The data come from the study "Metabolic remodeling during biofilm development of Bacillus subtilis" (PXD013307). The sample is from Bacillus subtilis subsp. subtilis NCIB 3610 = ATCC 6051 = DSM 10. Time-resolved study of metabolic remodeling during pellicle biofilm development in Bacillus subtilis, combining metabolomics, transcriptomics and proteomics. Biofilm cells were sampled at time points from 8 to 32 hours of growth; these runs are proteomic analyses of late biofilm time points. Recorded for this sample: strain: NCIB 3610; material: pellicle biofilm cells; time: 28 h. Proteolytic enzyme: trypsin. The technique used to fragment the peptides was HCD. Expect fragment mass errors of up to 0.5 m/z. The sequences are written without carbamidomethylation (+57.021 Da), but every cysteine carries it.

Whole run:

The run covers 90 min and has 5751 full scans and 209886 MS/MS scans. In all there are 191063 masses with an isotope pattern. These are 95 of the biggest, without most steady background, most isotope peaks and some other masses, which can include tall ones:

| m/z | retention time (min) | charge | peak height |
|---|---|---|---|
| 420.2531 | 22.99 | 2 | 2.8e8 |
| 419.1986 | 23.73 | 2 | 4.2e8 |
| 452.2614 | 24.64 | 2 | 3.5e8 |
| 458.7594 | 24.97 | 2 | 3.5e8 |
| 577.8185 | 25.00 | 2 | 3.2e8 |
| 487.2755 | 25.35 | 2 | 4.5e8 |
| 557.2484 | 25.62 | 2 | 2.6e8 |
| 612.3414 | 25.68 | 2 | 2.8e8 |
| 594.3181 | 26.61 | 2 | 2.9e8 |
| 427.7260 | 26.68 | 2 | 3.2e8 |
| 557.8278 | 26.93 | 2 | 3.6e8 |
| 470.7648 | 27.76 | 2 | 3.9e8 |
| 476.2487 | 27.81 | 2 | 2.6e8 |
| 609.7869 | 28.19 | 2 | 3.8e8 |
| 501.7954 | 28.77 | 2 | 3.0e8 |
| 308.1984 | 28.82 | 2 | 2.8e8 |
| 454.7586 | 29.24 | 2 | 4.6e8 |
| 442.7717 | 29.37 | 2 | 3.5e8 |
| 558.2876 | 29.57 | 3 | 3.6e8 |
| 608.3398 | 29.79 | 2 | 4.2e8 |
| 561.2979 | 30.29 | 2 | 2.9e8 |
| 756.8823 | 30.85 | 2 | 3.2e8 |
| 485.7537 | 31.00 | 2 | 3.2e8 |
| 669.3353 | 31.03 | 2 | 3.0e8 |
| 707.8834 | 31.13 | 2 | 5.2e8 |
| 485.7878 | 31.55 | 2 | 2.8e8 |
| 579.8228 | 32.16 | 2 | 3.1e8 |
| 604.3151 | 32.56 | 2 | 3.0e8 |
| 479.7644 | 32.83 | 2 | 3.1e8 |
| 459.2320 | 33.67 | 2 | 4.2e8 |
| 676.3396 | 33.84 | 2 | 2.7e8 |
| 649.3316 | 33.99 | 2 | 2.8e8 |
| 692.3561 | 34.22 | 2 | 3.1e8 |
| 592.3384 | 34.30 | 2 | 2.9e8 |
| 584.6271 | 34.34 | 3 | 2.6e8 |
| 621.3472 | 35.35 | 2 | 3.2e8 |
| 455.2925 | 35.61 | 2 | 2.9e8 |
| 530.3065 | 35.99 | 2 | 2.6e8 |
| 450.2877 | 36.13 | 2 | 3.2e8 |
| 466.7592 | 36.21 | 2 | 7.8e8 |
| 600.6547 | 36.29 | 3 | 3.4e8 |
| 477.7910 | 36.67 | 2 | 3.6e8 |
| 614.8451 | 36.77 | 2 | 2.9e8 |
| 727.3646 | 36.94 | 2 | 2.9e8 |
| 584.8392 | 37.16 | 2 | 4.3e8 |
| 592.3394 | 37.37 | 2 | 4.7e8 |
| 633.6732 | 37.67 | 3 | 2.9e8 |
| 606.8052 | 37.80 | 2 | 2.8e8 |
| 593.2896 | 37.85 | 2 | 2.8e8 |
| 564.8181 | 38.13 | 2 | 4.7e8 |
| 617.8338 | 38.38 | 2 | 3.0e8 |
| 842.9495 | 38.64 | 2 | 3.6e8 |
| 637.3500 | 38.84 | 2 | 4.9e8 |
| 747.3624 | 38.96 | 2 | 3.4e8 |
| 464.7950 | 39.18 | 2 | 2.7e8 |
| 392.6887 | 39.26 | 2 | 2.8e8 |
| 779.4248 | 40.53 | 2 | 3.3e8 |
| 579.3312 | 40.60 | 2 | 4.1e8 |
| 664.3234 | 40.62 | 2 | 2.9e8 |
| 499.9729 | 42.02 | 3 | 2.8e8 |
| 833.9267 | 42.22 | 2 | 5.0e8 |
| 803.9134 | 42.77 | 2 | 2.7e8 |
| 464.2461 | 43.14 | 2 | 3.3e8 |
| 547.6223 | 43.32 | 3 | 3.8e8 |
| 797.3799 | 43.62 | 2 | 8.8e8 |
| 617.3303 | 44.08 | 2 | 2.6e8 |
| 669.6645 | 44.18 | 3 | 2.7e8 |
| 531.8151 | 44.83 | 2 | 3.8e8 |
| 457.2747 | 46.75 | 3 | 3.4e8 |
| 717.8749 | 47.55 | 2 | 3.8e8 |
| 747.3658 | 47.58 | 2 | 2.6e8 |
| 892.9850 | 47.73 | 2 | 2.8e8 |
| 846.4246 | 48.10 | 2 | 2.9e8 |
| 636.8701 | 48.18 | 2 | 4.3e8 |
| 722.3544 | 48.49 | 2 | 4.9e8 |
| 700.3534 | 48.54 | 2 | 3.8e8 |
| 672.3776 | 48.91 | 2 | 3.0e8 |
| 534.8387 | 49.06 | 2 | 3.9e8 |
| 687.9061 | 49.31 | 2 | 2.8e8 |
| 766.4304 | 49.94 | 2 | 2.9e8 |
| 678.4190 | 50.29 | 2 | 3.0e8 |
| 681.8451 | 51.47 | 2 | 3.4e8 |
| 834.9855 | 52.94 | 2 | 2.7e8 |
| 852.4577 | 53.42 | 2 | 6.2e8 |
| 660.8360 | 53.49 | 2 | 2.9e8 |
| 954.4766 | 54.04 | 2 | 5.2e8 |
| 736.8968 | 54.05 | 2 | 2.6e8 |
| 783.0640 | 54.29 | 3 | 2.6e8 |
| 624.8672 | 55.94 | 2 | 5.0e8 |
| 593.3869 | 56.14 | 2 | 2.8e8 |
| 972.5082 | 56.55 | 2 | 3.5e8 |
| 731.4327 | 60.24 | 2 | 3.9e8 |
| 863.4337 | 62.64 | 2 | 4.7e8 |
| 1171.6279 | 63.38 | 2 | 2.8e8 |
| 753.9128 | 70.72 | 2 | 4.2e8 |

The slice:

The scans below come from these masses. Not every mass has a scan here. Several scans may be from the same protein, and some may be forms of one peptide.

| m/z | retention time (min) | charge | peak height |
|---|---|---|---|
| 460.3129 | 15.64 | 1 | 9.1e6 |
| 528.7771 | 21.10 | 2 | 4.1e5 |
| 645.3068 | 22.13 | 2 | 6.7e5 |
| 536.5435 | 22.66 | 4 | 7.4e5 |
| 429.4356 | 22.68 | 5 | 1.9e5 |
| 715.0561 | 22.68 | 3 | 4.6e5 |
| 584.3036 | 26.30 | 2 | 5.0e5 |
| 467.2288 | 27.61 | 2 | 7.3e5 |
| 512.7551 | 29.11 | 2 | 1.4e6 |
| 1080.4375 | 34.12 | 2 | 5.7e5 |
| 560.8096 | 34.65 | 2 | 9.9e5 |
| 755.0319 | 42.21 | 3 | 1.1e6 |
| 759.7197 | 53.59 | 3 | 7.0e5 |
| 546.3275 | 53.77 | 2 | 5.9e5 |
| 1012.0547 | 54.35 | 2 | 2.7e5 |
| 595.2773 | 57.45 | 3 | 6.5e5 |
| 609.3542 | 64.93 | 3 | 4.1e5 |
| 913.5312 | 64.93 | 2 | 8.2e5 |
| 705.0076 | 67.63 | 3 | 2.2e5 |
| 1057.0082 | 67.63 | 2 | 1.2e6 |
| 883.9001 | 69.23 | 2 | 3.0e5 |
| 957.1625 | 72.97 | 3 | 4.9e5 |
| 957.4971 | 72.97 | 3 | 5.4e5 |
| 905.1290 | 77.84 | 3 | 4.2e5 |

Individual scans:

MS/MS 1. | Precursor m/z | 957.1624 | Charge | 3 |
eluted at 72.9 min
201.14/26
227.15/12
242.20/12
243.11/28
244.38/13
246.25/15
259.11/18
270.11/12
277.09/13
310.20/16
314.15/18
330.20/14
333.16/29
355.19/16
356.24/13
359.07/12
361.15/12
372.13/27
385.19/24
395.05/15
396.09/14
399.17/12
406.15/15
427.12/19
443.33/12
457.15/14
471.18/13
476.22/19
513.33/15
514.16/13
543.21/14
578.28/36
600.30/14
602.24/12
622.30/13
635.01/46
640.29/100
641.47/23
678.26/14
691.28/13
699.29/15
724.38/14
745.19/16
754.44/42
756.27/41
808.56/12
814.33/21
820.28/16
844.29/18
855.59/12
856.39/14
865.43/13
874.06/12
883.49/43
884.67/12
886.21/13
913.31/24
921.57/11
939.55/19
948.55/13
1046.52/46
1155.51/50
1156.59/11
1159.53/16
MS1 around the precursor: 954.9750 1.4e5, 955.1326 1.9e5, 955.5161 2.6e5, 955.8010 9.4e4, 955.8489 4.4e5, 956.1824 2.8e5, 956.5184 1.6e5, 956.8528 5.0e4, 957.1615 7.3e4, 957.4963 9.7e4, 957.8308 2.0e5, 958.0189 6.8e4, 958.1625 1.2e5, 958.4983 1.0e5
Possible identities:
#1 RIDPCGDVLELLEEALYENPPLSVK (99%)
Source protein: DNA mismatch repair protein MutS (mutS, P49849)
Fragment matches:
201.14/26 <?>
227.15/12 <?>
242.20/12 <a2>
243.11/28 <?>
244.38/13 <?>
246.25/15 <y2>
259.11/18 <?>
270.11/12 <b2>
277.09/13 <?>
310.20/16 <?>
314.15/18 <?>
330.20/14 <?>
333.16/29 <y3>
355.19/16 <?>
356.24/13 <?>
359.07/12 <?>
361.15/12 <?>
372.13/27 <?>
385.19/24 <b3>
395.05/15 <?>
396.09/14 <?>
399.17/12 <?>
406.15/15 <?>
427.12/19 <?>
443.33/12 <?>
457.15/14 <b8^2+>
471.18/13 <?>
476.22/19 <?>
513.33/15 <?>
514.16/13 <?>
543.21/14 <y5>
578.28/36 <b10^2+>
600.30/14 <?>
602.24/12 <?>
622.30/13 <?>
635.01/46 <b11^2+>
640.29/100 <y6>
641.47/23 <y6 iso1>
678.26/14 <?>
691.28/13 <b12^2+>
699.29/15 <b6>
724.38/14 <?>
745.19/16 <y13^2+>
754.44/42 <y7>
756.27/41 <b13^2+>
808.56/12 <?>
814.33/21 <b7>
820.28/16 <b14^2+>
844.29/18 <?>
855.59/12 <?>
856.39/14 <b15^2+>
865.43/13 <y8-H2O>
874.06/12 <?>
883.49/43 <y8>
884.67/12 <y8 iso1>
886.21/13 <?>
913.31/24 <b8>
921.57/11 <?>
939.55/19 <?>
948.55/13 <?>
1046.52/46 <y9>
1155.51/50 <b10>
1156.59/11 <b10 iso1>
1159.53/16 <y10>

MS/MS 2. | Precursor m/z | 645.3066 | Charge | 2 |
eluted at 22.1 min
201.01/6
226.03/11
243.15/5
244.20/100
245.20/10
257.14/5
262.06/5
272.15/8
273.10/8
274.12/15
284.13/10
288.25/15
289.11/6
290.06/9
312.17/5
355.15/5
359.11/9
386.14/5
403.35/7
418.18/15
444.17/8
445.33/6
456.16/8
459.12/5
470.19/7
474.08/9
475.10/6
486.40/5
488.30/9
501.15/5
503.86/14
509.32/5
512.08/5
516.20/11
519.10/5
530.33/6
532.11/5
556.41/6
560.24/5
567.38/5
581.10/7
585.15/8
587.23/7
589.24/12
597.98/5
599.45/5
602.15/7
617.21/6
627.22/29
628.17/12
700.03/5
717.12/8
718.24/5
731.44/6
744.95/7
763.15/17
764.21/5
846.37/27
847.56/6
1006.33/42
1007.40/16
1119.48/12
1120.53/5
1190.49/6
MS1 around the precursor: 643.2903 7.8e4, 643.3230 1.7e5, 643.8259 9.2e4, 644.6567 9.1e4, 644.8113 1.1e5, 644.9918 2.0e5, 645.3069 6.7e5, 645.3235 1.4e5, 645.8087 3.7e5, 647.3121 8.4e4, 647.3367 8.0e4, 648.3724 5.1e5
Possible identities:
#1 VAICEQTEDPK (99%)
Source protein: DNA mismatch repair protein MutS (mutS, P49849)
Fragment matches:
201.01/6 <?>
226.03/11 <y2-H2O>
243.15/5 <?>
244.20/100 <y2>
245.20/10 <?>
257.14/5 <?>
262.06/5 <?>
272.15/8 <?>
273.10/8 <?>
274.12/15 <?>
284.13/10 <b3>
288.25/15 <?>
289.11/6 <?>
290.06/9 <?>
312.17/5 <?>
355.15/5 <?>
359.11/9 <y3>
386.14/5 <?>
403.35/7 <?>
418.18/15 <?>
444.17/8 <b4>
445.33/6 <?>
456.16/8 <?>
459.12/5 <?>
470.19/7 <y4-H2O>
474.08/9 <?>
475.10/6 <?>
486.40/5 <?>
488.30/9 <y4>
501.15/5 <?>
503.86/14 <y8^2+>
509.32/5 <?>
512.08/5 <?>
516.20/11 <?>
519.10/5 <?>
530.33/6 <?>
532.11/5 <?>
556.41/6 <?>
560.24/5 <y9^2+>
567.38/5 <?>
581.10/7 <?>
585.15/8 <?>
587.23/7 <?>
589.24/12 <y5>
597.98/5 <?>
599.45/5 <?>
602.15/7 <?>
617.21/6 <?>
627.22/29 <?>
628.17/12 <?>
700.03/5 <?>
717.12/8 <?>
718.24/5 <?>
731.44/6 <?>
744.95/7 <?>
763.15/17 <?>
764.21/5 <?>
846.37/27 <y7>
847.56/6 <y7 iso1>
1006.33/42 <y8>
1007.40/16 <y8 iso1>
1119.48/12 <y9>
1120.53/5 <y9 iso1>
1190.49/6 <y10>

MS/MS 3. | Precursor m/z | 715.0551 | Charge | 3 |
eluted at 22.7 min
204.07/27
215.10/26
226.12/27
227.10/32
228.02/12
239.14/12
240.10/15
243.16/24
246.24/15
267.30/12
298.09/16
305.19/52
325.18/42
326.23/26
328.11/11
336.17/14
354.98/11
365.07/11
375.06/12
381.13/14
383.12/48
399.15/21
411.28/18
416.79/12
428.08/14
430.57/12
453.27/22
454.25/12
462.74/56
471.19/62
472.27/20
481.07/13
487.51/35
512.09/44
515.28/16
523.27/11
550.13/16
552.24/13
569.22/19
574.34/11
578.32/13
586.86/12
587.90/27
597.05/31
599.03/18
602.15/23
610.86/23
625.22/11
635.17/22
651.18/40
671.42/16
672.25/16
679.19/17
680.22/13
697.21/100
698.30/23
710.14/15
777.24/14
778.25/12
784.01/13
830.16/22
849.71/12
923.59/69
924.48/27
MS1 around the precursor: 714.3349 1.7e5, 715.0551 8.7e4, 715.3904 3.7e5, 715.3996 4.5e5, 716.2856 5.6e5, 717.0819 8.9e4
Possible identities:
#1 ELEHSGNKPEVPVQKPQVK (90%)
Source protein: DNA mismatch repair protein MutS (mutS, P49849)
Fragment matches:
204.07/27 <?>
215.10/26 <a2>
226.12/27 <?>
227.10/32 <?>
228.02/12 <?>
239.14/12 <?>
240.10/15 <?>
243.16/24 <b2>
246.24/15 <y2>
267.30/12 <?>
298.09/16 <?>
305.19/52 <?>
325.18/42 <?>
326.23/26 <?>
328.11/11 <?>
336.17/14 <?>
354.98/11 <?>
365.07/11 <?>
375.06/12 <?>
381.13/14 <?>
383.12/48 <?>
399.15/21 <?>
411.28/18 <?>
416.79/12 <?>
428.08/14 <?>
430.57/12 <?>
453.27/22 <?>
454.25/12 <?>
462.74/56 <?>
471.19/62 <y4>
472.27/20 <y4 iso1>
481.07/13 <?>
487.51/35 <?>
512.09/44 <y9^2+>
515.28/16 <?>
523.27/11 <?>
550.13/16 <?>
552.24/13 <?>
569.22/19 <?>
574.34/11 <?>
578.32/13 <b5-H2O>
586.86/12 <?>
587.90/27 <?>
597.05/31 <?>
599.03/18 <?>
602.15/23 <?>
610.86/23 <b11^2+>
625.22/11 <y11^2+ or a6>
635.17/22 <?>
651.18/40 <?>
671.42/16 <?>
672.25/16 <?>
679.19/17 <?>
680.22/13 <?>
697.21/100 <?>
698.30/23 <?>
710.14/15 <?>
777.24/14 <?>
778.25/12 <?>
784.01/13 <?>
830.16/22 <?>
849.71/12 <?>
923.59/69 <y8>
924.48/27 <y8 iso1>

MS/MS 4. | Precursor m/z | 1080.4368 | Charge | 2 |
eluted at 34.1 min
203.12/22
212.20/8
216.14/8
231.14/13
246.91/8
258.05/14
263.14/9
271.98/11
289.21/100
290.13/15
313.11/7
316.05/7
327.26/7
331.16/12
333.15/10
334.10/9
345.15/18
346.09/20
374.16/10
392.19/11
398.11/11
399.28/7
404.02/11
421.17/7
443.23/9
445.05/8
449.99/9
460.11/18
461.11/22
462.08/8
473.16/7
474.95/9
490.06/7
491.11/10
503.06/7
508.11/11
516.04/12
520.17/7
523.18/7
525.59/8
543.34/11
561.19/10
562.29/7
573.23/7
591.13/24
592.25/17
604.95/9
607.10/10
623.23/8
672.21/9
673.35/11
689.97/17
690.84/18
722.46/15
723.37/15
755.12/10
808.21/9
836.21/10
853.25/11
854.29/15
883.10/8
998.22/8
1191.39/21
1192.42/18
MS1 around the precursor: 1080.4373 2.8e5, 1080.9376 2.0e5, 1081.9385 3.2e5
Possible identities:
#1 VMDSQEYVPNNCMMGDNR (99%)
Source protein: DNA mismatch repair protein MutS (mutS, P49849)
Fragment matches:
203.12/22 <a2>
212.20/8 <?>
216.14/8 <?>
231.14/13 <b2>
246.91/8 <?>
258.05/14 <?>
263.14/9 <?>
271.98/11 <?>
289.21/100 <y2>
290.13/15 <?>
313.11/7 <?>
316.05/7 <?>
327.26/7 <?>
331.16/12 <?>
333.15/10 <?>
334.10/9 <?>
345.15/18 <?>
346.09/20 <b3>
374.16/10 <?>
392.19/11 <?>
398.11/11 <?>
399.28/7 <?>
404.02/11 <y3>
421.17/7 <?>
443.23/9 <y4-H2O>
445.05/8 <?>
449.99/9 <?>
460.11/18 <?>
461.11/22 <y4>
462.08/8 <y4 iso1>
473.16/7 <?>
474.95/9 <?>
490.06/7 <?>
491.11/10 <?>
503.06/7 <?>
508.11/11 <?>
516.04/12 <?>
520.17/7 <?>
523.18/7 <?>
525.59/8 <?>
543.34/11 <b5-H2O>
561.19/10 <b5>
562.29/7 <?>
573.23/7 <?>
591.13/24 <?>
592.25/17 <?>
604.95/9 <y10^2+>
607.10/10 <?>
623.23/8 <?>
672.21/9 <b6-H2O>
673.35/11 <b6-NH3>
689.97/17 <?>
690.84/18 <?>
722.46/15 <?>
723.37/15 <?>
755.12/10 <?>
808.21/9 <?>
836.21/10 <b7-NH3>
853.25/11 <b7>
854.29/15 <?>
883.10/8 <y7>
998.22/8 <?>
1191.39/21 <y10-NH3>
1192.42/18 <y10-NH3 iso1>

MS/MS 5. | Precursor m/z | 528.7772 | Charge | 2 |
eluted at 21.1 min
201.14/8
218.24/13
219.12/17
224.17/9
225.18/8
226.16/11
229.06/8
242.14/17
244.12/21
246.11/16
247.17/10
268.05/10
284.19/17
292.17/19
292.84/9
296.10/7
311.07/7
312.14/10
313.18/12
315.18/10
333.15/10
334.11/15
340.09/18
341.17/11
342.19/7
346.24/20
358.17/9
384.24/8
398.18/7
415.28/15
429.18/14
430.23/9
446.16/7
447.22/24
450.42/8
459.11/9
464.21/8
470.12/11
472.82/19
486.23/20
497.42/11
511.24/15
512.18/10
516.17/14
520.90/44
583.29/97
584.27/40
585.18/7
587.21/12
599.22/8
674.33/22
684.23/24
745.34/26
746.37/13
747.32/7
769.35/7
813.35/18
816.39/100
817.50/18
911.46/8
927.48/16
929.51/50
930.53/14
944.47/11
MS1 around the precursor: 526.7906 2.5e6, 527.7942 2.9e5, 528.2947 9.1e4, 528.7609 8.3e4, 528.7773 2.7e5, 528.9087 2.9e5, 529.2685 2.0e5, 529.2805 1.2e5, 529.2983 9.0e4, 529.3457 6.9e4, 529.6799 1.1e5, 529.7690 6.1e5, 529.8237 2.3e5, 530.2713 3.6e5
Possible identities: none found

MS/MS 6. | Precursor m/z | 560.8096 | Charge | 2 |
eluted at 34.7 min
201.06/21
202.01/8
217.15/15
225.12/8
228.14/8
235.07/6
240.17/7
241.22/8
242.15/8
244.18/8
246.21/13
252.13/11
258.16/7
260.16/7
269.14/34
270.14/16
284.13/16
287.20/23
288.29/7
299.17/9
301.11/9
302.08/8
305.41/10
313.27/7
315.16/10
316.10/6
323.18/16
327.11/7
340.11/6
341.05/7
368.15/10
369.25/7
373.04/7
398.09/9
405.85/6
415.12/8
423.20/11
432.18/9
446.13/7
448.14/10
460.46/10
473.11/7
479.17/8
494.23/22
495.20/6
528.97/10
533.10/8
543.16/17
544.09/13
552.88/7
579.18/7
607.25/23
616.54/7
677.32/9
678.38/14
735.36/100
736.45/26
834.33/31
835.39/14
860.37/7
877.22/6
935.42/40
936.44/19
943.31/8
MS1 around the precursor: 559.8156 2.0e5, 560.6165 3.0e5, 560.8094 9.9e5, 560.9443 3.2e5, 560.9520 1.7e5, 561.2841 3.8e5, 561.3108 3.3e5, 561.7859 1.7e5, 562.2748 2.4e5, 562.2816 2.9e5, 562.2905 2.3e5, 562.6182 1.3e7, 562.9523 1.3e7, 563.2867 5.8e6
Possible identities:
#1 GQTVGAIATFR (99%)
Source protein: Sensor histidine kinase MalK (malK, O05250)
Fragment matches:
201.06/21 <?>
202.01/8 <?>
217.15/15 <?>
225.12/8 <?>
228.14/8 <?>
235.07/6 <?>
240.17/7 <?>
241.22/8 <?>
242.15/8 <?>
244.18/8 <?>
246.21/13 <?>
252.13/11 <?>
258.16/7 <?>
260.16/7 <?>
269.14/34 <b3-H2O>
270.14/16 <?>
284.13/16 <?>
287.20/23 <b3>
288.29/7 <?>
299.17/9 <?>
301.11/9 <?>
302.08/8 <?>
305.41/10 <?>
313.27/7 <?>
315.16/10 <?>
316.10/6 <?>
323.18/16 <?>
327.11/7 <?>
340.11/6 <?>
341.05/7 <?>
368.15/10 <b4-H2O>
369.25/7 <?>
373.04/7 <?>
398.09/9 <?>
405.85/6 <?>
415.12/8 <?>
423.20/11 <y3>
432.18/9 <?>
446.13/7 <?>
448.14/10 <?>
460.46/10 <?>
473.11/7 <?>
479.17/8 <?>
494.23/22 <y4>
495.20/6 <y4 iso1>
528.97/10 <?>
533.10/8 <?>
543.16/17 <?>
544.09/13 <?>
552.88/7 <?>
579.18/7 <?>
607.25/23 <y5>
616.54/7 <?>
677.32/9 <?>
678.38/14 <y6>
735.36/100 <y7>
736.45/26 <y7 iso1>
834.33/31 <y8>
835.39/14 <y8 iso1>
860.37/7 <?>
877.22/6 <?>
935.42/40 <y9>
936.44/19 <y9 iso1>
943.31/8 <?>

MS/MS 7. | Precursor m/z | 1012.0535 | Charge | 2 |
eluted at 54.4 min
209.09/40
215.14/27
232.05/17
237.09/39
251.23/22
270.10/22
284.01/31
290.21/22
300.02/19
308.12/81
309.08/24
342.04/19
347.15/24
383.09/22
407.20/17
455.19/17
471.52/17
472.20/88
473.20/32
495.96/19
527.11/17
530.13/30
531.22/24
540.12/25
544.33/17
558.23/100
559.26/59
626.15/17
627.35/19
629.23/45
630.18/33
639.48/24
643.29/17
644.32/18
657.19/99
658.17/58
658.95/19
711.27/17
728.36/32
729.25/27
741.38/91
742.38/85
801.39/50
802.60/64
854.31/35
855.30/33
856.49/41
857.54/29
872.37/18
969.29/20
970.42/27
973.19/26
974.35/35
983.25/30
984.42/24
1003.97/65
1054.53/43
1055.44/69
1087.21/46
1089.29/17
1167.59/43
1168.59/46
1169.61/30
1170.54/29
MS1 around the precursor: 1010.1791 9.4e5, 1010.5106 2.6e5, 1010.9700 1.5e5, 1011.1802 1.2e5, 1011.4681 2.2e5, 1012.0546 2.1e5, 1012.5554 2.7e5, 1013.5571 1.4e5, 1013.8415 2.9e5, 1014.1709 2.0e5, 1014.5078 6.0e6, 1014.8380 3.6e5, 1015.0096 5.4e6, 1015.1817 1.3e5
Possible identities:
#1 SYGIHVAQLAELPGDLIAR (99%)
Source protein: DNA mismatch repair protein MutS (mutS, P49849)
Fragment matches:
209.09/40 <?>
215.14/27 <?>
232.05/17 <?>
237.09/39 <?>
251.23/22 <?>
270.10/22 <?>
284.01/31 <?>
290.21/22 <?>
300.02/19 <?>
308.12/81 <b3>
309.08/24 <?>
342.04/19 <?>
347.15/24 <?>
383.09/22 <?>
407.20/17 <?>
455.19/17 <y4-NH3>
471.52/17 <?>
472.20/88 <y4>
473.20/32 <y4 iso1>
495.96/19 <?>
527.11/17 <?>
530.13/30 <a5>
531.22/24 <?>
540.12/25 <b5-H2O>
544.33/17 <?>
558.23/100 <b5>
559.26/59 <?>
626.15/17 <?>
627.35/19 <y6-NH3>
629.23/45 <a6>
630.18/33 <?>
639.48/24 <?>
643.29/17 <?>
644.32/18 <y6>
657.19/99 <b6>
658.17/58 <?>
658.95/19 <?>
711.27/17 <?>
728.36/32 <b7>
729.25/27 <?>
741.38/91 <y7>
742.38/85 <?>
801.39/50 <?>
802.60/64 <?>
854.31/35 <y8>
855.30/33 <?>
856.49/41 <b8>
857.54/29 <b8 iso1>
872.37/18 <?>
969.29/20 <?>
970.42/27 <?>
973.19/26 <?>
974.35/35 <?>
983.25/30 <?>
984.42/24 <?>
1003.97/65 <?>
1054.53/43 <y10>
1055.44/69 <?>
1087.21/46 <?>
1089.29/17 <?>
1167.59/43 <y11>
1168.59/46 <?>
1169.61/30 <?>
1170.54/29 <?>

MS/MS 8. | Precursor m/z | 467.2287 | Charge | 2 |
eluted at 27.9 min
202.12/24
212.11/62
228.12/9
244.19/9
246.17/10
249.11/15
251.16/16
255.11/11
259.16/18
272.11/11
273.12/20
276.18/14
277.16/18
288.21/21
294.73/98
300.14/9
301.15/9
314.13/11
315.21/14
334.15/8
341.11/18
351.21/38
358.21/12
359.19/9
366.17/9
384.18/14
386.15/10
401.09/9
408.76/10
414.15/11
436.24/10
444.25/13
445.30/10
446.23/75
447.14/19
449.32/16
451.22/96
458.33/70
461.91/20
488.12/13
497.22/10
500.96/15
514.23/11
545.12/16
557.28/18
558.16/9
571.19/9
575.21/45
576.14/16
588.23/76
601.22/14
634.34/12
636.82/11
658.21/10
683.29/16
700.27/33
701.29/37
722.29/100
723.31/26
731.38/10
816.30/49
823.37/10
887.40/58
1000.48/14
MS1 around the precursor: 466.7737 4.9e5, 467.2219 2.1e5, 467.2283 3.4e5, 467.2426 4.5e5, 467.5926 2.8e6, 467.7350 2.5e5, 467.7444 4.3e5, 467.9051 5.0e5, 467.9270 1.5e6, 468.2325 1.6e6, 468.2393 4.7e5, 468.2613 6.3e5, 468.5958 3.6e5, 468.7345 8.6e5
Possible identities: no peptide assigned

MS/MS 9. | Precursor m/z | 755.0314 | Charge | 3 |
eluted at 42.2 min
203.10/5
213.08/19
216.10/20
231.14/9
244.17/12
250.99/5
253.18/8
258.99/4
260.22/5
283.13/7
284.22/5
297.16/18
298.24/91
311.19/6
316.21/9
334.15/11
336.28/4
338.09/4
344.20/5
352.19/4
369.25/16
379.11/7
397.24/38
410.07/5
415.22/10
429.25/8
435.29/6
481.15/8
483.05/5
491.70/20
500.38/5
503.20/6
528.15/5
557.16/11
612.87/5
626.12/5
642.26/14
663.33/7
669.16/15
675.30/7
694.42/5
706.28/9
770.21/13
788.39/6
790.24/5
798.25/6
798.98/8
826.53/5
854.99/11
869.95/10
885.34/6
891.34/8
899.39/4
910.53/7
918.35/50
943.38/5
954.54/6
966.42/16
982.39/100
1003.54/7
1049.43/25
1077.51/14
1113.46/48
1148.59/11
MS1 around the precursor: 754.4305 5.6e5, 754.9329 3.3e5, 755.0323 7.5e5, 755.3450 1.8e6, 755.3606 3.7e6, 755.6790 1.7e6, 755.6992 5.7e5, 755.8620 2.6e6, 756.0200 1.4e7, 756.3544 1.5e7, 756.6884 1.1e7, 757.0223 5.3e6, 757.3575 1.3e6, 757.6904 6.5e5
Possible identities:
#1 EEPAQLSFFDEAEKPAETPK (90%)
Source protein: DNA mismatch repair protein MutS (mutS, P49849)
Fragment matches:
203.10/5 <?>
213.08/19 <?>
216.10/20 <?>
231.14/9 <a2>
244.17/12 <y2>
250.99/5 <?>
253.18/8 <?>
258.99/4 <b2>
260.22/5 <?>
283.13/7 <?>
284.22/5 <?>
297.16/18 <?>
298.24/91 <?>
311.19/6 <?>
316.21/9 <?>
334.15/11 <?>
336.28/4 <?>
338.09/4 <b3-H2O>
344.20/5 <?>
352.19/4 <?>
369.25/16 <?>
379.11/7 <?>
397.24/38 <?>
410.07/5 <?>
415.22/10 <?>
429.25/8 <?>
435.29/6 <?>
481.15/8 <?>
483.05/5 <?>
491.70/20 <?>
500.38/5 <?>
503.20/6 <?>
528.15/5 <?>
557.16/11 <?>
612.87/5 <?>
626.12/5 <?>
642.26/14 <y6>
663.33/7 <?>
669.16/15 <y18^3+>
675.30/7 <?>
694.42/5 <?>
706.28/9 <?>
770.21/13 <y7>
788.39/6 <?>
790.24/5 <?>
798.25/6 <y14^2+>
798.98/8 <?>
826.53/5 <?>
854.99/11 <y15^2+>
869.95/10 <?>
885.34/6 <b8-NH3>
891.34/8 <?>
899.39/4 <y8>
910.53/7 <?>
918.35/50 <?>
943.38/5 <?>
954.54/6 <y17^2+>
966.42/16 <?>
982.39/100 <?>
1003.54/7 <?>
1049.43/25 <b9>
1077.51/14 <?>
1113.46/48 <?>
1148.59/11 <?>

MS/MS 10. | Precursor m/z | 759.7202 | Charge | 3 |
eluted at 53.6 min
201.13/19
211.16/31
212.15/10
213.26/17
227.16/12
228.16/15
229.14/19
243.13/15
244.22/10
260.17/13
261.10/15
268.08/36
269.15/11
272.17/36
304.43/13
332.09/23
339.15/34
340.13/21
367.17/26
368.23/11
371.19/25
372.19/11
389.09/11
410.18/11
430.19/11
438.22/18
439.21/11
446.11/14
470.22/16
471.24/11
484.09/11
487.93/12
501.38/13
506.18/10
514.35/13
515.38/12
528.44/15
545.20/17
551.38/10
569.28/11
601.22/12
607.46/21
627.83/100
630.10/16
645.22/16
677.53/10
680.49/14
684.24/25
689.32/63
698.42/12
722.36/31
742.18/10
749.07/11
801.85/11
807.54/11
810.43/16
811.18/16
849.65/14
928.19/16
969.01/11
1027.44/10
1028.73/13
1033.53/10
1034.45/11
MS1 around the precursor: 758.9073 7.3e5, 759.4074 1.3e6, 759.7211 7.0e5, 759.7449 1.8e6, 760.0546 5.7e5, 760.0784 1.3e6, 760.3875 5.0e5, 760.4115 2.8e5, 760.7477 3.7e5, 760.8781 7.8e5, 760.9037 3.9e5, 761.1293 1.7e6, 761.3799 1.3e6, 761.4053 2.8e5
Possible identities:
#1 IPMCGVPYHSASAYIEQLIK (90%)
Source protein: DNA mismatch repair protein MutS (mutS, P49849)
Fragment matches:
201.13/19 <?>
211.16/31 <b2>
212.15/10 <?>
213.26/17 <?>
227.16/12 <?>
228.16/15 <?>
229.14/19 <?>
243.13/15 <?>
244.22/10 <?>
260.17/13 <y2>
261.10/15 <?>
268.08/36 <?>
269.15/11 <?>
272.17/36 <?>
304.43/13 <?>
332.09/23 <?>
339.15/34 <?>
340.13/21 <?>
367.17/26 <?>
368.23/11 <?>
371.19/25 <?>
372.19/11 <?>
389.09/11 <?>
410.18/11 <?>
430.19/11 <?>
438.22/18 <?>
439.21/11 <?>
446.11/14 <?>
470.22/16 <?>
471.24/11 <?>
484.09/11 <?>
487.93/12 <?>
501.38/13 <y4>
506.18/10 <?>
514.35/13 <?>
515.38/12 <?>
528.44/15 <b9^2+>
545.20/17 <?>
551.38/10 <?>
569.28/11 <?>
601.22/12 <?>
607.46/21 <b11^2+>
627.83/100 <?>
630.10/16 <?>
645.22/16 <?>
677.53/10 <?>
680.49/14 <y12^2+>
684.24/25 <?>
689.32/63 <?>
698.42/12 <?>
722.36/31 <y19^3+>
742.18/10 <?>
749.07/11 <?>
801.85/11 <?>
807.54/11 <?>
810.43/16 <y14^2+>
811.18/16 <?>
849.65/14 <?>
928.19/16 <?>
969.01/11 <?>
1027.44/10 <?>
1028.73/13 <?>
1033.53/10 <?>
1034.45/11 <?>

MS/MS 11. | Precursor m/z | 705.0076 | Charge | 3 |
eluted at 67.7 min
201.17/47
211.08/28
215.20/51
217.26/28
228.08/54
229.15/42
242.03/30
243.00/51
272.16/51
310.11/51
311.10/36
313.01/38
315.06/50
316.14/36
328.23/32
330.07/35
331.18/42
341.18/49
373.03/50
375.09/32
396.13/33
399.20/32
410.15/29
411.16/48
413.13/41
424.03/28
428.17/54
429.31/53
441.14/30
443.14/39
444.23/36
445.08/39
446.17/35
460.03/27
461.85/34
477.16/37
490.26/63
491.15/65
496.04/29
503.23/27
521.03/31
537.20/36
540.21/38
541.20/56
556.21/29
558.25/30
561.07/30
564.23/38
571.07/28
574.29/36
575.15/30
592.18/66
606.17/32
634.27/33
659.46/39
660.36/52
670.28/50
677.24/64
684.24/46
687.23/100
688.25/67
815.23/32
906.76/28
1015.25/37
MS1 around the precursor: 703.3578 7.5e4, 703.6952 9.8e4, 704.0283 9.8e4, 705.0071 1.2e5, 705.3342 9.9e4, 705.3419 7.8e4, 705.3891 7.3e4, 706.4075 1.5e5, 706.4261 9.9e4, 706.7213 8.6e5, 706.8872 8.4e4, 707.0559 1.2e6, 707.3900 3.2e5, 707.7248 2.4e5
Possible identities:
#1 SLNILDMTPLEAMNEMYK (99%)
Source protein: DNA mismatch repair protein MutS (mutS, P49849)
Fragment matches:
201.17/47 <?>
211.08/28 <?>
215.20/51 <?>
217.26/28 <?>
228.08/54 <?>
229.15/42 <?>
242.03/30 <?>
243.00/51 <?>
272.16/51 <?>
310.11/51 <y2>
311.10/36 <?>
313.01/38 <?>
315.06/50 <b3>
316.14/36 <?>
328.23/32 <?>
330.07/35 <?>
331.18/42 <?>
341.18/49 <?>
373.03/50 <?>
375.09/32 <?>
396.13/33 <?>
399.20/32 <?>
410.15/29 <b4-H2O>
411.16/48 <?>
413.13/41 <?>
424.03/28 <y3-NH3>
428.17/54 <b4>
429.31/53 <?>
441.14/30 <y3>
443.14/39 <?>
444.23/36 <?>
445.08/39 <?>
446.17/35 <?>
460.03/27 <?>
461.85/34 <?>
477.16/37 <?>
490.26/63 <?>
491.15/65 <?>
496.04/29 <?>
503.23/27 <?>
521.03/31 <?>
537.20/36 <?>
540.21/38 <?>
541.20/56 <b5>
556.21/29 <y9-NH3^2+ or y9-H2O^2+>
558.25/30 <?>
561.07/30 <?>
564.23/38 <?>
571.07/28 <?>
574.29/36 <?>
575.15/30 <?>
592.18/66 <?>
606.17/32 <?>
634.27/33 <?>
659.46/39 <?>
660.36/52 <?>
670.28/50 <?>
677.24/64 <?>
684.24/46 <y5>
687.23/100 <?>
688.25/67 <?>
815.23/32 <y6>
906.76/28 <?>
1015.25/37 <y8>

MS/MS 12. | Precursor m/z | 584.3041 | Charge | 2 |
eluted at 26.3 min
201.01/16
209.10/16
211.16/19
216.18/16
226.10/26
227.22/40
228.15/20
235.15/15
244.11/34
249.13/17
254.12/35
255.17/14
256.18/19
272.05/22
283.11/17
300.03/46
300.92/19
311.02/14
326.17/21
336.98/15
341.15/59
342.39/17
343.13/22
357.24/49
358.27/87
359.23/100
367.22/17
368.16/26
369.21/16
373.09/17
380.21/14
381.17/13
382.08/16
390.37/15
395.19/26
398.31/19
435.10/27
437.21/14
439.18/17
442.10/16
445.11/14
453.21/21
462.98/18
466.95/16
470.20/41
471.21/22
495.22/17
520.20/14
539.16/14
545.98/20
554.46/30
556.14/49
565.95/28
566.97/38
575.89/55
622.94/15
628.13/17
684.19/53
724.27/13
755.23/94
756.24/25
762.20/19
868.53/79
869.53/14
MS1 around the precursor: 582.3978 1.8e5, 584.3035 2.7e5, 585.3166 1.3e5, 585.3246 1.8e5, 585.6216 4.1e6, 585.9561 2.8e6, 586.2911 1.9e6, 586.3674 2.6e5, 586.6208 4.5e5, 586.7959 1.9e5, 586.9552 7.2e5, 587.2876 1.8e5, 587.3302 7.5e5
Possible identities:
#1 EGILAVDEHGK (98%)
Source protein: Sensor histidine kinase MalK (malK, O05250)
Fragment matches:
201.01/16 <?>
209.10/16 <?>
211.16/19 <?>
216.18/16 <?>
226.10/26 <?>
227.22/40 <?>
228.15/20 <?>
235.15/15 <?>
244.11/34 <?>
249.13/17 <?>
254.12/35 <?>
255.17/14 <?>
256.18/19 <?>
272.05/22 <a3>
283.11/17 <?>
300.03/46 <b3>
300.92/19 <?>
311.02/14 <?>
326.17/21 <?>
336.98/15 <?>
341.15/59 <y3>
342.39/17 <?>
343.13/22 <?>
357.24/49 <?>
358.27/87 <?>
359.23/100 <?>
367.22/17 <?>
368.16/26 <?>
369.21/16 <?>
373.09/17 <?>
380.21/14 <?>
381.17/13 <?>
382.08/16 <?>
390.37/15 <?>
395.19/26 <b4-H2O>
398.31/19 <?>
435.10/27 <?>
437.21/14 <?>
439.18/17 <?>
442.10/16 <?>
445.11/14 <?>
453.21/21 <?>
462.98/18 <?>
466.95/16 <?>
470.20/41 <y4>
471.21/22 <?>
495.22/17 <?>
520.20/14 <?>
539.16/14 <?>
545.98/20 <?>
554.46/30 <?>
556.14/49 <?>
565.95/28 <?>
566.97/38 <?>
575.89/55 <?>
622.94/15 <?>
628.13/17 <?>
684.19/53 <y6>
724.27/13 <?>
755.23/94 <y7>
756.24/25 <y7 iso1>
762.20/19 <?>
868.53/79 <y8>
869.53/14 <y8 iso1>

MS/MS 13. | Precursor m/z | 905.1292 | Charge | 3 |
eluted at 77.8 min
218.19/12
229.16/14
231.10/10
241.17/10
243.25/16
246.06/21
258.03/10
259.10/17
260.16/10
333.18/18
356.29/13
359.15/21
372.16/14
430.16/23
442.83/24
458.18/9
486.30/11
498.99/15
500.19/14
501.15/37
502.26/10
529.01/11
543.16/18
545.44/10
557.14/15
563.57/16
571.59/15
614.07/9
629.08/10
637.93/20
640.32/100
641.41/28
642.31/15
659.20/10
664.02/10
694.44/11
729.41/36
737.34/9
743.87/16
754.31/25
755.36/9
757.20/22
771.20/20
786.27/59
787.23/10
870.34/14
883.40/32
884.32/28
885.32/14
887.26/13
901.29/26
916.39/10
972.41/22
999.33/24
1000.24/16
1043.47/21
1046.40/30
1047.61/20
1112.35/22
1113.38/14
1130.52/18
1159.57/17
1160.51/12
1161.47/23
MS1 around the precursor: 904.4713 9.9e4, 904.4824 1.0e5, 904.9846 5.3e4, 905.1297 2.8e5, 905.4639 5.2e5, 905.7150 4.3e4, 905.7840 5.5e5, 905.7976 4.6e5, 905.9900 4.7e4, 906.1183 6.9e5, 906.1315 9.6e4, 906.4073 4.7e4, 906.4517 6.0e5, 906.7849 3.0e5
Relative to scan 1, the neutral mass is about 156.10 Da lighter. Recurring here: that scan's y2, y3, y6, y7, y8, y9 and y10. Moved by the same mass: scan 1's b8 to 757.20 (b7 here), b10 to 999.33 (b9 here).
Possible identities:
#1 IDPCGDVLELLEEALYENPPLSVK (99%)
Source protein: DNA mismatch repair protein MutS (mutS, P49849)
Fragment matches:
218.19/12 <?>
229.16/14 <?>
231.10/10 <?>
241.17/10 <?>
243.25/16 <?>
246.06/21 <y2>
258.03/10 <?>
259.10/17 <?>
260.16/10 <?>
333.18/18 <y3>
356.29/13 <?>
359.15/21 <?>
372.16/14 <?>
430.16/23 <?>
442.83/24 <?>
458.18/9 <?>
486.30/11 <?>
498.99/15 <?>
500.19/14 <?>
501.15/37 <?>
502.26/10 <?>
529.01/11 <?>
543.16/18 <b5 or y5>
545.44/10 <?>
557.14/15 <?>
563.57/16 <?>
571.59/15 <?>
614.07/9 <?>
629.08/10 <?>
637.93/20 <?>
640.32/100 <y6>
641.41/28 <y6 iso1>
642.31/15 <?>
659.20/10 <?>
664.02/10 <?>
694.44/11 <?>
729.41/36 <?>
737.34/9 <y7-NH3>
743.87/16 <?>
754.31/25 <y7>
755.36/9 <y7 iso1>
757.20/22 <b7>
771.20/20 <?>
786.27/59 <?>
787.23/10 <?>
870.34/14 <b8>
883.40/32 <y8>
884.32/28 <?>
885.32/14 <?>
887.26/13 <?>
901.29/26 <?>
916.39/10 <b16^2+>
972.41/22 <?>
999.33/24 <b9>
1000.24/16 <b9 iso1>
1043.47/21 <?>
1046.40/30 <y9>
1047.61/20 <?>
1112.35/22 <b10>
1113.38/14 <b10 iso1>
1130.52/18 <?>
1159.57/17 <y10>
1160.51/12 <y10 iso1>
1161.47/23 <?>

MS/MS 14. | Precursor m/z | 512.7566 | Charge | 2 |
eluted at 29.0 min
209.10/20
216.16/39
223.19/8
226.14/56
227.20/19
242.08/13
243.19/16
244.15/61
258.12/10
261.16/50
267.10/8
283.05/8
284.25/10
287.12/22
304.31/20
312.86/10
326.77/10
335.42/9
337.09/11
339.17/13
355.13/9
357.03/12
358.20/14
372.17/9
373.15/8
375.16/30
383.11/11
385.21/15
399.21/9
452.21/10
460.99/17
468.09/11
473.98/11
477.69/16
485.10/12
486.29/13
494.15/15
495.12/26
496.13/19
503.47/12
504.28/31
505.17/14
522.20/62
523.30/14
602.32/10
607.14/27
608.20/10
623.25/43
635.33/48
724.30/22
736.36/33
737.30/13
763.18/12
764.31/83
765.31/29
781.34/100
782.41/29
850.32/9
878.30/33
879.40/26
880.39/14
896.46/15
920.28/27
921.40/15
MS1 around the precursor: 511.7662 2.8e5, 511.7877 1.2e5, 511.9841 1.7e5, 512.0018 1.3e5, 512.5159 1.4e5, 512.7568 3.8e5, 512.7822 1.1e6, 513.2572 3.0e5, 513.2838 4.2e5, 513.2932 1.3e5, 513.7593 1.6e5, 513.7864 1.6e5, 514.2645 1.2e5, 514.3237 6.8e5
Possible identities:
#1 NEGTTFSIR (99%)
Source protein: Sensor histidine kinase MalK (malK, O05250)
Fragment matches:
209.10/20 <?>
216.16/39 <a2>
223.19/8 <?>
226.14/56 <?>
227.20/19 <?>
242.08/13 <?>
243.19/16 <?>
244.15/61 <b2>
258.12/10 <?>
261.16/50 <?>
267.10/8 <?>
283.05/8 <b3-H2O>
284.25/10 <?>
287.12/22 <?>
304.31/20 <?>
312.86/10 <?>
326.77/10 <?>
335.42/9 <?>
337.09/11 <?>
339.17/13 <?>
355.13/9 <?>
357.03/12 <?>
358.20/14 <?>
372.17/9 <?>
373.15/8 <?>
375.16/30 <y3>
383.11/11 <?>
385.21/15 <?>
399.21/9 <?>
452.21/10 <?>
460.99/17 <?>
468.09/11 <?>
473.98/11 <?>
477.69/16 <?>
485.10/12 <b5-H2O>
486.29/13 <?>
494.15/15 <?>
495.12/26 <?>
496.13/19 <?>
503.47/12 <?>
504.28/31 <?>
505.17/14 <?>
522.20/62 <y4>
523.30/14 <y4 iso1>
602.32/10 <?>
607.14/27 <?>
608.20/10 <?>
623.25/43 <y5>
635.33/48 <?>
724.30/22 <y6>
736.36/33 <?>
737.30/13 <?>
763.18/12 <?>
764.31/83 <?>
765.31/29 <?>
781.34/100 <y7>
782.41/29 <y7 iso1>
850.32/9 <b8>
878.30/33 <?>
879.40/26 <?>
880.39/14 <?>
896.46/15 <?>
920.28/27 <?>
921.40/15 <?>

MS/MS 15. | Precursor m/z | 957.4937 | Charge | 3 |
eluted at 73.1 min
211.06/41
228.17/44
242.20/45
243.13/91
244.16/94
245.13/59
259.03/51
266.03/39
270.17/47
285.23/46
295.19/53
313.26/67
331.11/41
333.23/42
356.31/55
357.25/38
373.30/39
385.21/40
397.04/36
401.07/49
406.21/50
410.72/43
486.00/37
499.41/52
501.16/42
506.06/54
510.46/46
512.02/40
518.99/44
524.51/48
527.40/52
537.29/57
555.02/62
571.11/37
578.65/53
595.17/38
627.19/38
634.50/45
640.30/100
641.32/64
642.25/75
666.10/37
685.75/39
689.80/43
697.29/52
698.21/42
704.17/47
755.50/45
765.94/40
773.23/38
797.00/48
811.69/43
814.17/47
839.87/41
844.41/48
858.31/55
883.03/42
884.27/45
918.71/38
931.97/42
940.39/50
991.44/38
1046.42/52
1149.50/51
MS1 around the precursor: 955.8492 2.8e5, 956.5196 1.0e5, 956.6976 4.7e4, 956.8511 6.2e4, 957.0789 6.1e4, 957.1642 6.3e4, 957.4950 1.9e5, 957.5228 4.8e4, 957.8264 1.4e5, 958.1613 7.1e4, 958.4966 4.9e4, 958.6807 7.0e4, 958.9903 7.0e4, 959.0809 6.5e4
Possible identities:
#1 RIDPCGDVLELLEEALYENPPLSVK picked at isotope +1 (25%)
#2 RIDPCGDVLELLEEALYEN[+0.9840]PPLSVK (20%)
Deamidation and a 13C precursor both add about 1 Da.
Source protein: DNA mismatch repair protein MutS (mutS, P49849), if the peptide is right
Fragment matches for the leading candidate:
211.06/41 <?>
228.17/44 <?>
242.20/45 <a2>
243.13/91 <?>
244.16/94 <?>
245.13/59 <?>
259.03/51 <?>
266.03/39 <?>
270.17/47 <b2>
285.23/46 <?>
295.19/53 <?>
313.26/67 <?>
331.11/41 <?>
333.23/42 <y3>
356.31/55 <?>
357.25/38 <?>
373.30/39 <?>
385.21/40 <b3>
397.04/36 <?>
401.07/49 <?>
406.21/50 <?>
410.72/43 <?>
486.00/37 <?>
499.41/52 <?>
501.16/42 <?>
506.06/54 <?>
510.46/46 <?>
512.02/40 <?>
518.99/44 <?>
524.51/48 <?>
527.40/52 <?>
537.29/57 <?>
555.02/62 <?>
571.11/37 <?>
578.65/53 <?>
595.17/38 <?>
627.19/38 <?>
634.50/45 <?>
640.30/100 <y6>
641.32/64 <?>
642.25/75 <b5>
666.10/37 <?>
685.75/39 <?>
689.80/43 <?>
697.29/52 <?>
698.21/42 <?>
704.17/47 <?>
755.50/45 <?>
765.94/40 <?>
773.23/38 <?>
797.00/48 <?>
811.69/43 <?>
814.17/47 <b7>
839.87/41 <?>
844.41/48 <?>
858.31/55 <y15^2+>
883.03/42 <?>
884.27/45 <?>
918.71/38 <?>
931.97/42 <?>
940.39/50 <?>
991.44/38 <?>
1046.42/52 <y9>
1149.50/51 <?>

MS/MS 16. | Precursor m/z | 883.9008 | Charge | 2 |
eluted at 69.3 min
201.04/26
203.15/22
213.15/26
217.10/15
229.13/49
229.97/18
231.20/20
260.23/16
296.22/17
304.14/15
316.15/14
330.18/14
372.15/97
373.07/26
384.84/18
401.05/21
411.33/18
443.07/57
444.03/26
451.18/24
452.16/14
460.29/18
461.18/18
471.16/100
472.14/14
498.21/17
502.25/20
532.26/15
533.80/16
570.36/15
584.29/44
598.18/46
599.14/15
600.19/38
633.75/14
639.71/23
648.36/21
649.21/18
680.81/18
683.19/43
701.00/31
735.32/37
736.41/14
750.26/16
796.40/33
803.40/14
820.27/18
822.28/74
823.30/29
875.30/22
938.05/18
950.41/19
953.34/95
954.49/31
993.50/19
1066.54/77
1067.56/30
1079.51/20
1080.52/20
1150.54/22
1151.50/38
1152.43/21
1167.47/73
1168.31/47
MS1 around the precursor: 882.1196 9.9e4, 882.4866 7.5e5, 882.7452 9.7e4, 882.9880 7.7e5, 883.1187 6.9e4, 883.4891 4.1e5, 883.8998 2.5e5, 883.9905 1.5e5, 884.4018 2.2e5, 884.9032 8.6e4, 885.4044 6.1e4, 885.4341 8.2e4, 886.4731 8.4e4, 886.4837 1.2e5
Possible identities:
#1 [-17.0265]-QEMVETLMSHFFER (99%)
Source protein: DNA mismatch repair protein MutS (mutS, P49849)
Fragment matches:
201.04/26 <?>
203.15/22 <?>
213.15/26 <a2>
217.10/15 <?>
229.13/49 <?>
229.97/18 <?>
231.20/20 <?>
260.23/16 <?>
296.22/17 <?>
304.14/15 <y2>
316.15/14 <?>
330.18/14 <?>
372.15/97 <b3>
373.07/26 <b3 iso1>
384.84/18 <?>
401.05/21 <?>
411.33/18 <?>
443.07/57 <?>
444.03/26 <?>
451.18/24 <y3>
452.16/14 <?>
460.29/18 <?>
461.18/18 <?>
471.16/100 <b4>
472.14/14 <b4 iso1>
498.21/17 <?>
502.25/20 <?>
532.26/15 <?>
533.80/16 <y8^2+>
570.36/15 <?>
584.29/44 <y9^2+>
598.18/46 <y4>
599.14/15 <y4 iso1>
600.19/38 <b5>
633.75/14 <?>
639.71/23 <?>
648.36/21 <?>
649.21/18 <?>
680.81/18 <?>
683.19/43 <b6-H2O>
701.00/31 <?>
735.32/37 <y5>
736.41/14 <y5 iso1>
750.26/16 <?>
796.40/33 <?>
803.40/14 <?>
820.27/18 <?>
822.28/74 <y6>
823.30/29 <y6 iso1>
875.30/22 <?>
938.05/18 <?>
950.41/19 <?>
953.34/95 <y7>
954.49/31 <y7 iso1>
993.50/19 <?>
1066.54/77 <y8>
1067.56/30 <y8 iso1>
1079.51/20 <?>
1080.52/20 <?>
1150.54/22 <y9-NH3>
1151.50/38 <?>
1152.43/21 <?>
1167.47/73 <y9>
1168.31/47 <y9 iso1>

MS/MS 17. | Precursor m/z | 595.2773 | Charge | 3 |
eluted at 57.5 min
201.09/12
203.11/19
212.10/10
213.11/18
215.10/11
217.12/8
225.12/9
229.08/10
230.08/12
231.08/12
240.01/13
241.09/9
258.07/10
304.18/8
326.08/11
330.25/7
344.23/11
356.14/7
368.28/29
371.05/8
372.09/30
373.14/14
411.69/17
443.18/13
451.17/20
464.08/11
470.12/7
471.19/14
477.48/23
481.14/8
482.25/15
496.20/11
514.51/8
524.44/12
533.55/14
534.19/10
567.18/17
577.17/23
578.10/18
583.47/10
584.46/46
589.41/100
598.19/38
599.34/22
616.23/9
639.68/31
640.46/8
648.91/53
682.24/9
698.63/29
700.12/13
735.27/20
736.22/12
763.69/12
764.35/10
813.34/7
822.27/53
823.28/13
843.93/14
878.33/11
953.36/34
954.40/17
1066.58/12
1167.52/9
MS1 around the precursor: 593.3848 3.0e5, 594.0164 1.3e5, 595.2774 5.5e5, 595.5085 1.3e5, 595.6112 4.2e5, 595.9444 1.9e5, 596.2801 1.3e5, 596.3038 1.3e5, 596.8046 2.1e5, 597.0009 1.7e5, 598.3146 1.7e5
Relative to scan 16, the neutral mass is about 17.02 Da heavier. The peaks in common include scan 16's y4, y5, y6, y7, y8, y8^2+, y9 and y9^2+.
Possible identities:
#1 QEMVETLMSHFFER (99%)
Source protein: DNA mismatch repair protein MutS (mutS, P49849)
Fragment matches:
201.09/12 <?>
203.11/19 <?>
212.10/10 <?>
213.11/18 <?>
215.10/11 <?>
217.12/8 <?>
225.12/9 <?>
229.08/10 <?>
230.08/12 <a2>
231.08/12 <?>
240.01/13 <b2-H2O>
241.09/9 <?>
258.07/10 <b2>
304.18/8 <y2>
326.08/11 <?>
330.25/7 <?>
344.23/11 <?>
356.14/7 <y8^3+>
368.28/29 <y5^2+>
371.05/8 <b3-H2O>
372.09/30 <b3-NH3>
373.14/14 <?>
411.69/17 <y6^2+>
443.18/13 <?>
451.17/20 <y3>
464.08/11 <?>
470.12/7 <b4-H2O>
471.19/14 <?>
477.48/23 <y7^2+>
481.14/8 <?>
482.25/15 <?>
496.20/11 <?>
514.51/8 <?>
524.44/12 <?>
533.55/14 <y8^2+>
534.19/10 <?>
567.18/17 <?>
577.17/23 <?>
578.10/18 <?>
583.47/10 <?>
584.46/46 <y9^2+>
589.41/100 <p-H2O^3+>
598.19/38 <y4>
599.34/22 <?>
616.23/9 <?>
639.68/31 <y10-H2O^2+>
640.46/8 <?>
648.91/53 <y10^2+>
682.24/9 <?>
698.63/29 <?>
700.12/13 <?>
735.27/20 <y5>
736.22/12 <y5 iso1>
763.69/12 <y12^2+>
764.35/10 <?>
813.34/7 <b7-H2O>
822.27/53 <y6>
823.28/13 <y6 iso1>
843.93/14 <?>
878.33/11 <?>
953.36/34 <y7>
954.40/17 <y7 iso1>
1066.58/12 <y8>
1167.52/9 <y9>

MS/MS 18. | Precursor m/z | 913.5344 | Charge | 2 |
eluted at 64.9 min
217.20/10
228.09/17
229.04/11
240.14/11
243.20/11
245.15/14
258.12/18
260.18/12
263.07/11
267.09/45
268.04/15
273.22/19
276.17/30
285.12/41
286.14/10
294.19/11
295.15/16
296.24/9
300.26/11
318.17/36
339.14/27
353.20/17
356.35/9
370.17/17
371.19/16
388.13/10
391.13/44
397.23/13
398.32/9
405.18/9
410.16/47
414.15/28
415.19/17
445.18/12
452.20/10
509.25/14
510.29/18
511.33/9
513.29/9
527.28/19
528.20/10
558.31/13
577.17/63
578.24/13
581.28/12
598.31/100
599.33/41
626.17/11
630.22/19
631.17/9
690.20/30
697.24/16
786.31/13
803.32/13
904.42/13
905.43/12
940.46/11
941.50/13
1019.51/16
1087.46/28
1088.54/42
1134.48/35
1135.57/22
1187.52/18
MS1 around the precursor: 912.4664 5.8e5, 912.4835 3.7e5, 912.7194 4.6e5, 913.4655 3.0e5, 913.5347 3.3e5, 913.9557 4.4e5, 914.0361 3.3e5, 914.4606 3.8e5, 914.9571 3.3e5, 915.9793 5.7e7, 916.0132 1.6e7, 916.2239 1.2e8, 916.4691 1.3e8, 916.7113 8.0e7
Possible identities:
#1 INGLELVFNEVPIQLK (90%)
Source protein: Sensor histidine kinase MalK (malK, O05250)
Fragment matches:
217.20/10 <?>
228.09/17 <b2>
229.04/11 <?>
240.14/11 <?>
243.20/11 <y2-NH3>
245.15/14 <?>
258.12/18 <?>
260.18/12 <y2>
263.07/11 <?>
267.09/45 <b3-H2O>
268.04/15 <?>
273.22/19 <?>
276.17/30 <?>
285.12/41 <b3>
286.14/10 <?>
294.19/11 <?>
295.15/16 <?>
296.24/9 <?>
300.26/11 <?>
318.17/36 <?>
339.14/27 <?>
353.20/17 <?>
356.35/9 <?>
370.17/17 <a4 or y3-H2O>
371.19/16 <?>
388.13/10 <y3>
391.13/44 <?>
397.23/13 <?>
398.32/9 <?>
405.18/9 <?>
410.16/47 <?>
414.15/28 <?>
415.19/17 <?>
445.18/12 <?>
452.20/10 <?>
509.25/14 <b5-H2O>
510.29/18 <b5-NH3>
511.33/9 <?>
513.29/9 <?>
527.28/19 <b5>
528.20/10 <?>
558.31/13 <?>
577.17/63 <?>
578.24/13 <?>
581.28/12 <y5-NH3>
598.31/100 <y5>
599.33/41 <y5 iso1>
626.17/11 <?>
630.22/19 <?>
631.17/9 <?>
690.20/30 <?>
697.24/16 <y6>
786.31/13 <?>
803.32/13 <?>
904.42/13 <p-H2O^2+>
905.43/12 <?>
940.46/11 <y8>
941.50/13 <?>
1019.51/16 <?>
1087.46/28 <y9>
1088.54/42 <?>
1134.48/35 <?>
1135.57/22 <?>
1187.52/18 <?>

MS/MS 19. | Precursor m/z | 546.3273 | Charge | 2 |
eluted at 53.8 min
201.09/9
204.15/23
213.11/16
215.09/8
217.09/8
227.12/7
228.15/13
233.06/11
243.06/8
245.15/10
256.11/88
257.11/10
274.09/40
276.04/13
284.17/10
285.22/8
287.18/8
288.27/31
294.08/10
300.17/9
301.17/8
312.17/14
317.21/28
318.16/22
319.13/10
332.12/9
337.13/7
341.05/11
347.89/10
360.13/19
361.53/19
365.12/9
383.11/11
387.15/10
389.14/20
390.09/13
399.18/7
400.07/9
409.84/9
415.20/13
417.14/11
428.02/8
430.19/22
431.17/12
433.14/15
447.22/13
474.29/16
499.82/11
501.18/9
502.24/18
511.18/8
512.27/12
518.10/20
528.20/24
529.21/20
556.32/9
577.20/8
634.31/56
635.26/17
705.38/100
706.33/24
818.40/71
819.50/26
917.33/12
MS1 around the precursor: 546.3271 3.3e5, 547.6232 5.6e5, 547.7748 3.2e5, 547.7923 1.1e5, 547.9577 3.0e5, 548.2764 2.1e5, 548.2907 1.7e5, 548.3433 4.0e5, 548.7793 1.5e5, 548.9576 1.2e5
Possible identities:
#1 SSVLAGFLLGK (99%)
Source protein: Sensor histidine kinase MalK (malK, O05250)
Fragment matches:
201.09/9 <?>
204.15/23 <y2>
213.11/16 <?>
215.09/8 <?>
217.09/8 <?>
227.12/7 <?>
228.15/13 <?>
233.06/11 <?>
243.06/8 <?>
245.15/10 <?>
256.11/88 <b3-H2O>
257.11/10 <?>
274.09/40 <b3>
276.04/13 <?>
284.17/10 <?>
285.22/8 <?>
287.18/8 <?>
288.27/31 <?>
294.08/10 <?>
300.17/9 <y3-NH3>
301.17/8 <?>
312.17/14 <?>
317.21/28 <y3>
318.16/22 <?>
319.13/10 <?>
332.12/9 <?>
337.13/7 <?>
341.05/11 <?>
347.89/10 <?>
360.13/19 <?>
361.53/19 <?>
365.12/9 <?>
383.11/11 <?>
387.15/10 <b4>
389.14/20 <?>
390.09/13 <?>
399.18/7 <?>
400.07/9 <?>
409.84/9 <y8^2+>
415.20/13 <?>
417.14/11 <?>
428.02/8 <?>
430.19/22 <y4>
431.17/12 <?>
433.14/15 <?>
447.22/13 <?>
474.29/16 <?>
499.82/11 <?>
501.18/9 <?>
502.24/18 <?>
511.18/8 <?>
512.27/12 <?>
518.10/20 <?>
528.20/24 <?>
529.21/20 <?>
556.32/9 <?>
577.20/8 <y5>
634.31/56 <y6>
635.26/17 <y6 iso1>
705.38/100 <y7>
706.33/24 <y7 iso1>
818.40/71 <y8>
819.50/26 <y8 iso1>
917.33/12 <?>

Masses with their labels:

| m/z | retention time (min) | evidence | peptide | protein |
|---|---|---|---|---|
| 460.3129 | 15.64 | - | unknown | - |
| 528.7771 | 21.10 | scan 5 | unknown | - |
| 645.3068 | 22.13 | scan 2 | VAICEQTEDPK | mutS |
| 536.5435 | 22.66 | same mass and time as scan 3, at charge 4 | ELEHSGNKPEVPVQKPQVK | mutS |
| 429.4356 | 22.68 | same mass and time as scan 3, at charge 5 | ELEHSGNKPEVPVQKPQVK | mutS |
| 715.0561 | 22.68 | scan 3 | ELEHSGNKPEVPVQKPQVK | mutS |
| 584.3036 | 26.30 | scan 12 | EGILAVDEHGK | malK |
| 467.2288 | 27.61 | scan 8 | unknown | - |
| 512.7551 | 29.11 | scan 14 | NEGTTFSIR | malK |
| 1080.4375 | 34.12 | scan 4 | VMDSQEYVPNNCMMGDNR | mutS |
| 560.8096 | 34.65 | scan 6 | GQTVGAIATFR | malK |
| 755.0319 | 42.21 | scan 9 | EEPAQLSFFDEAEKPAETPK | mutS |
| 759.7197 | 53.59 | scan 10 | IPMCGVPYHSASAYIEQLIK | mutS |
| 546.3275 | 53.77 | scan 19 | SSVLAGFLLGK | malK |
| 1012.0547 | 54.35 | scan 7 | SYGIHVAQLAELPGDLIAR | mutS |
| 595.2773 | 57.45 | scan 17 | QEMVETLMSHFFER | mutS |
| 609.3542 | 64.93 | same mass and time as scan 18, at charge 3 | INGLELVFNEVPIQLK | malK |
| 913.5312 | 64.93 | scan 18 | INGLELVFNEVPIQLK | malK |
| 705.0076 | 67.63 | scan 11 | SLNILDMTPLEAMNEMYK | mutS |
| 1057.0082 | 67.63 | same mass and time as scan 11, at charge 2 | SLNILDMTPLEAMNEMYK | mutS |
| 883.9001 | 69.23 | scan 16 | [-17.0265]-QEMVETLMSHFFER | mutS |
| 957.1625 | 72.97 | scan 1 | RIDPCGDVLELLEEALYENPPLSVK | mutS |
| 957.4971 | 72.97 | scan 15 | RIDPCGDVLELLEEALYENPPLSVK picked at isotope +1 (only a guess) | mutS, if the peptide is right |
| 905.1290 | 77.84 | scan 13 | IDPCGDVLELLEEALYENPPLSVK | mutS |

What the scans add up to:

- Scans 1, 2, 3, 4, 7, 9, 10, 11, 13, 16 and 17: 10 peptides of DNA mismatch repair protein MutS (mutS, P49849). These scans cover residues 60-79, 84-94, 309-322, 383-407, 578-595, 758-776, 783-821 and 835-852 of its 858 residues. Scan 15 may belong here too.
- Scans 6, 12, 14, 18 and 19: 5 peptides of Sensor histidine kinase MalK (malK, O05250). These scans cover residues 223-233, 285-311, 383-393 and 514-522 of its 533 residues.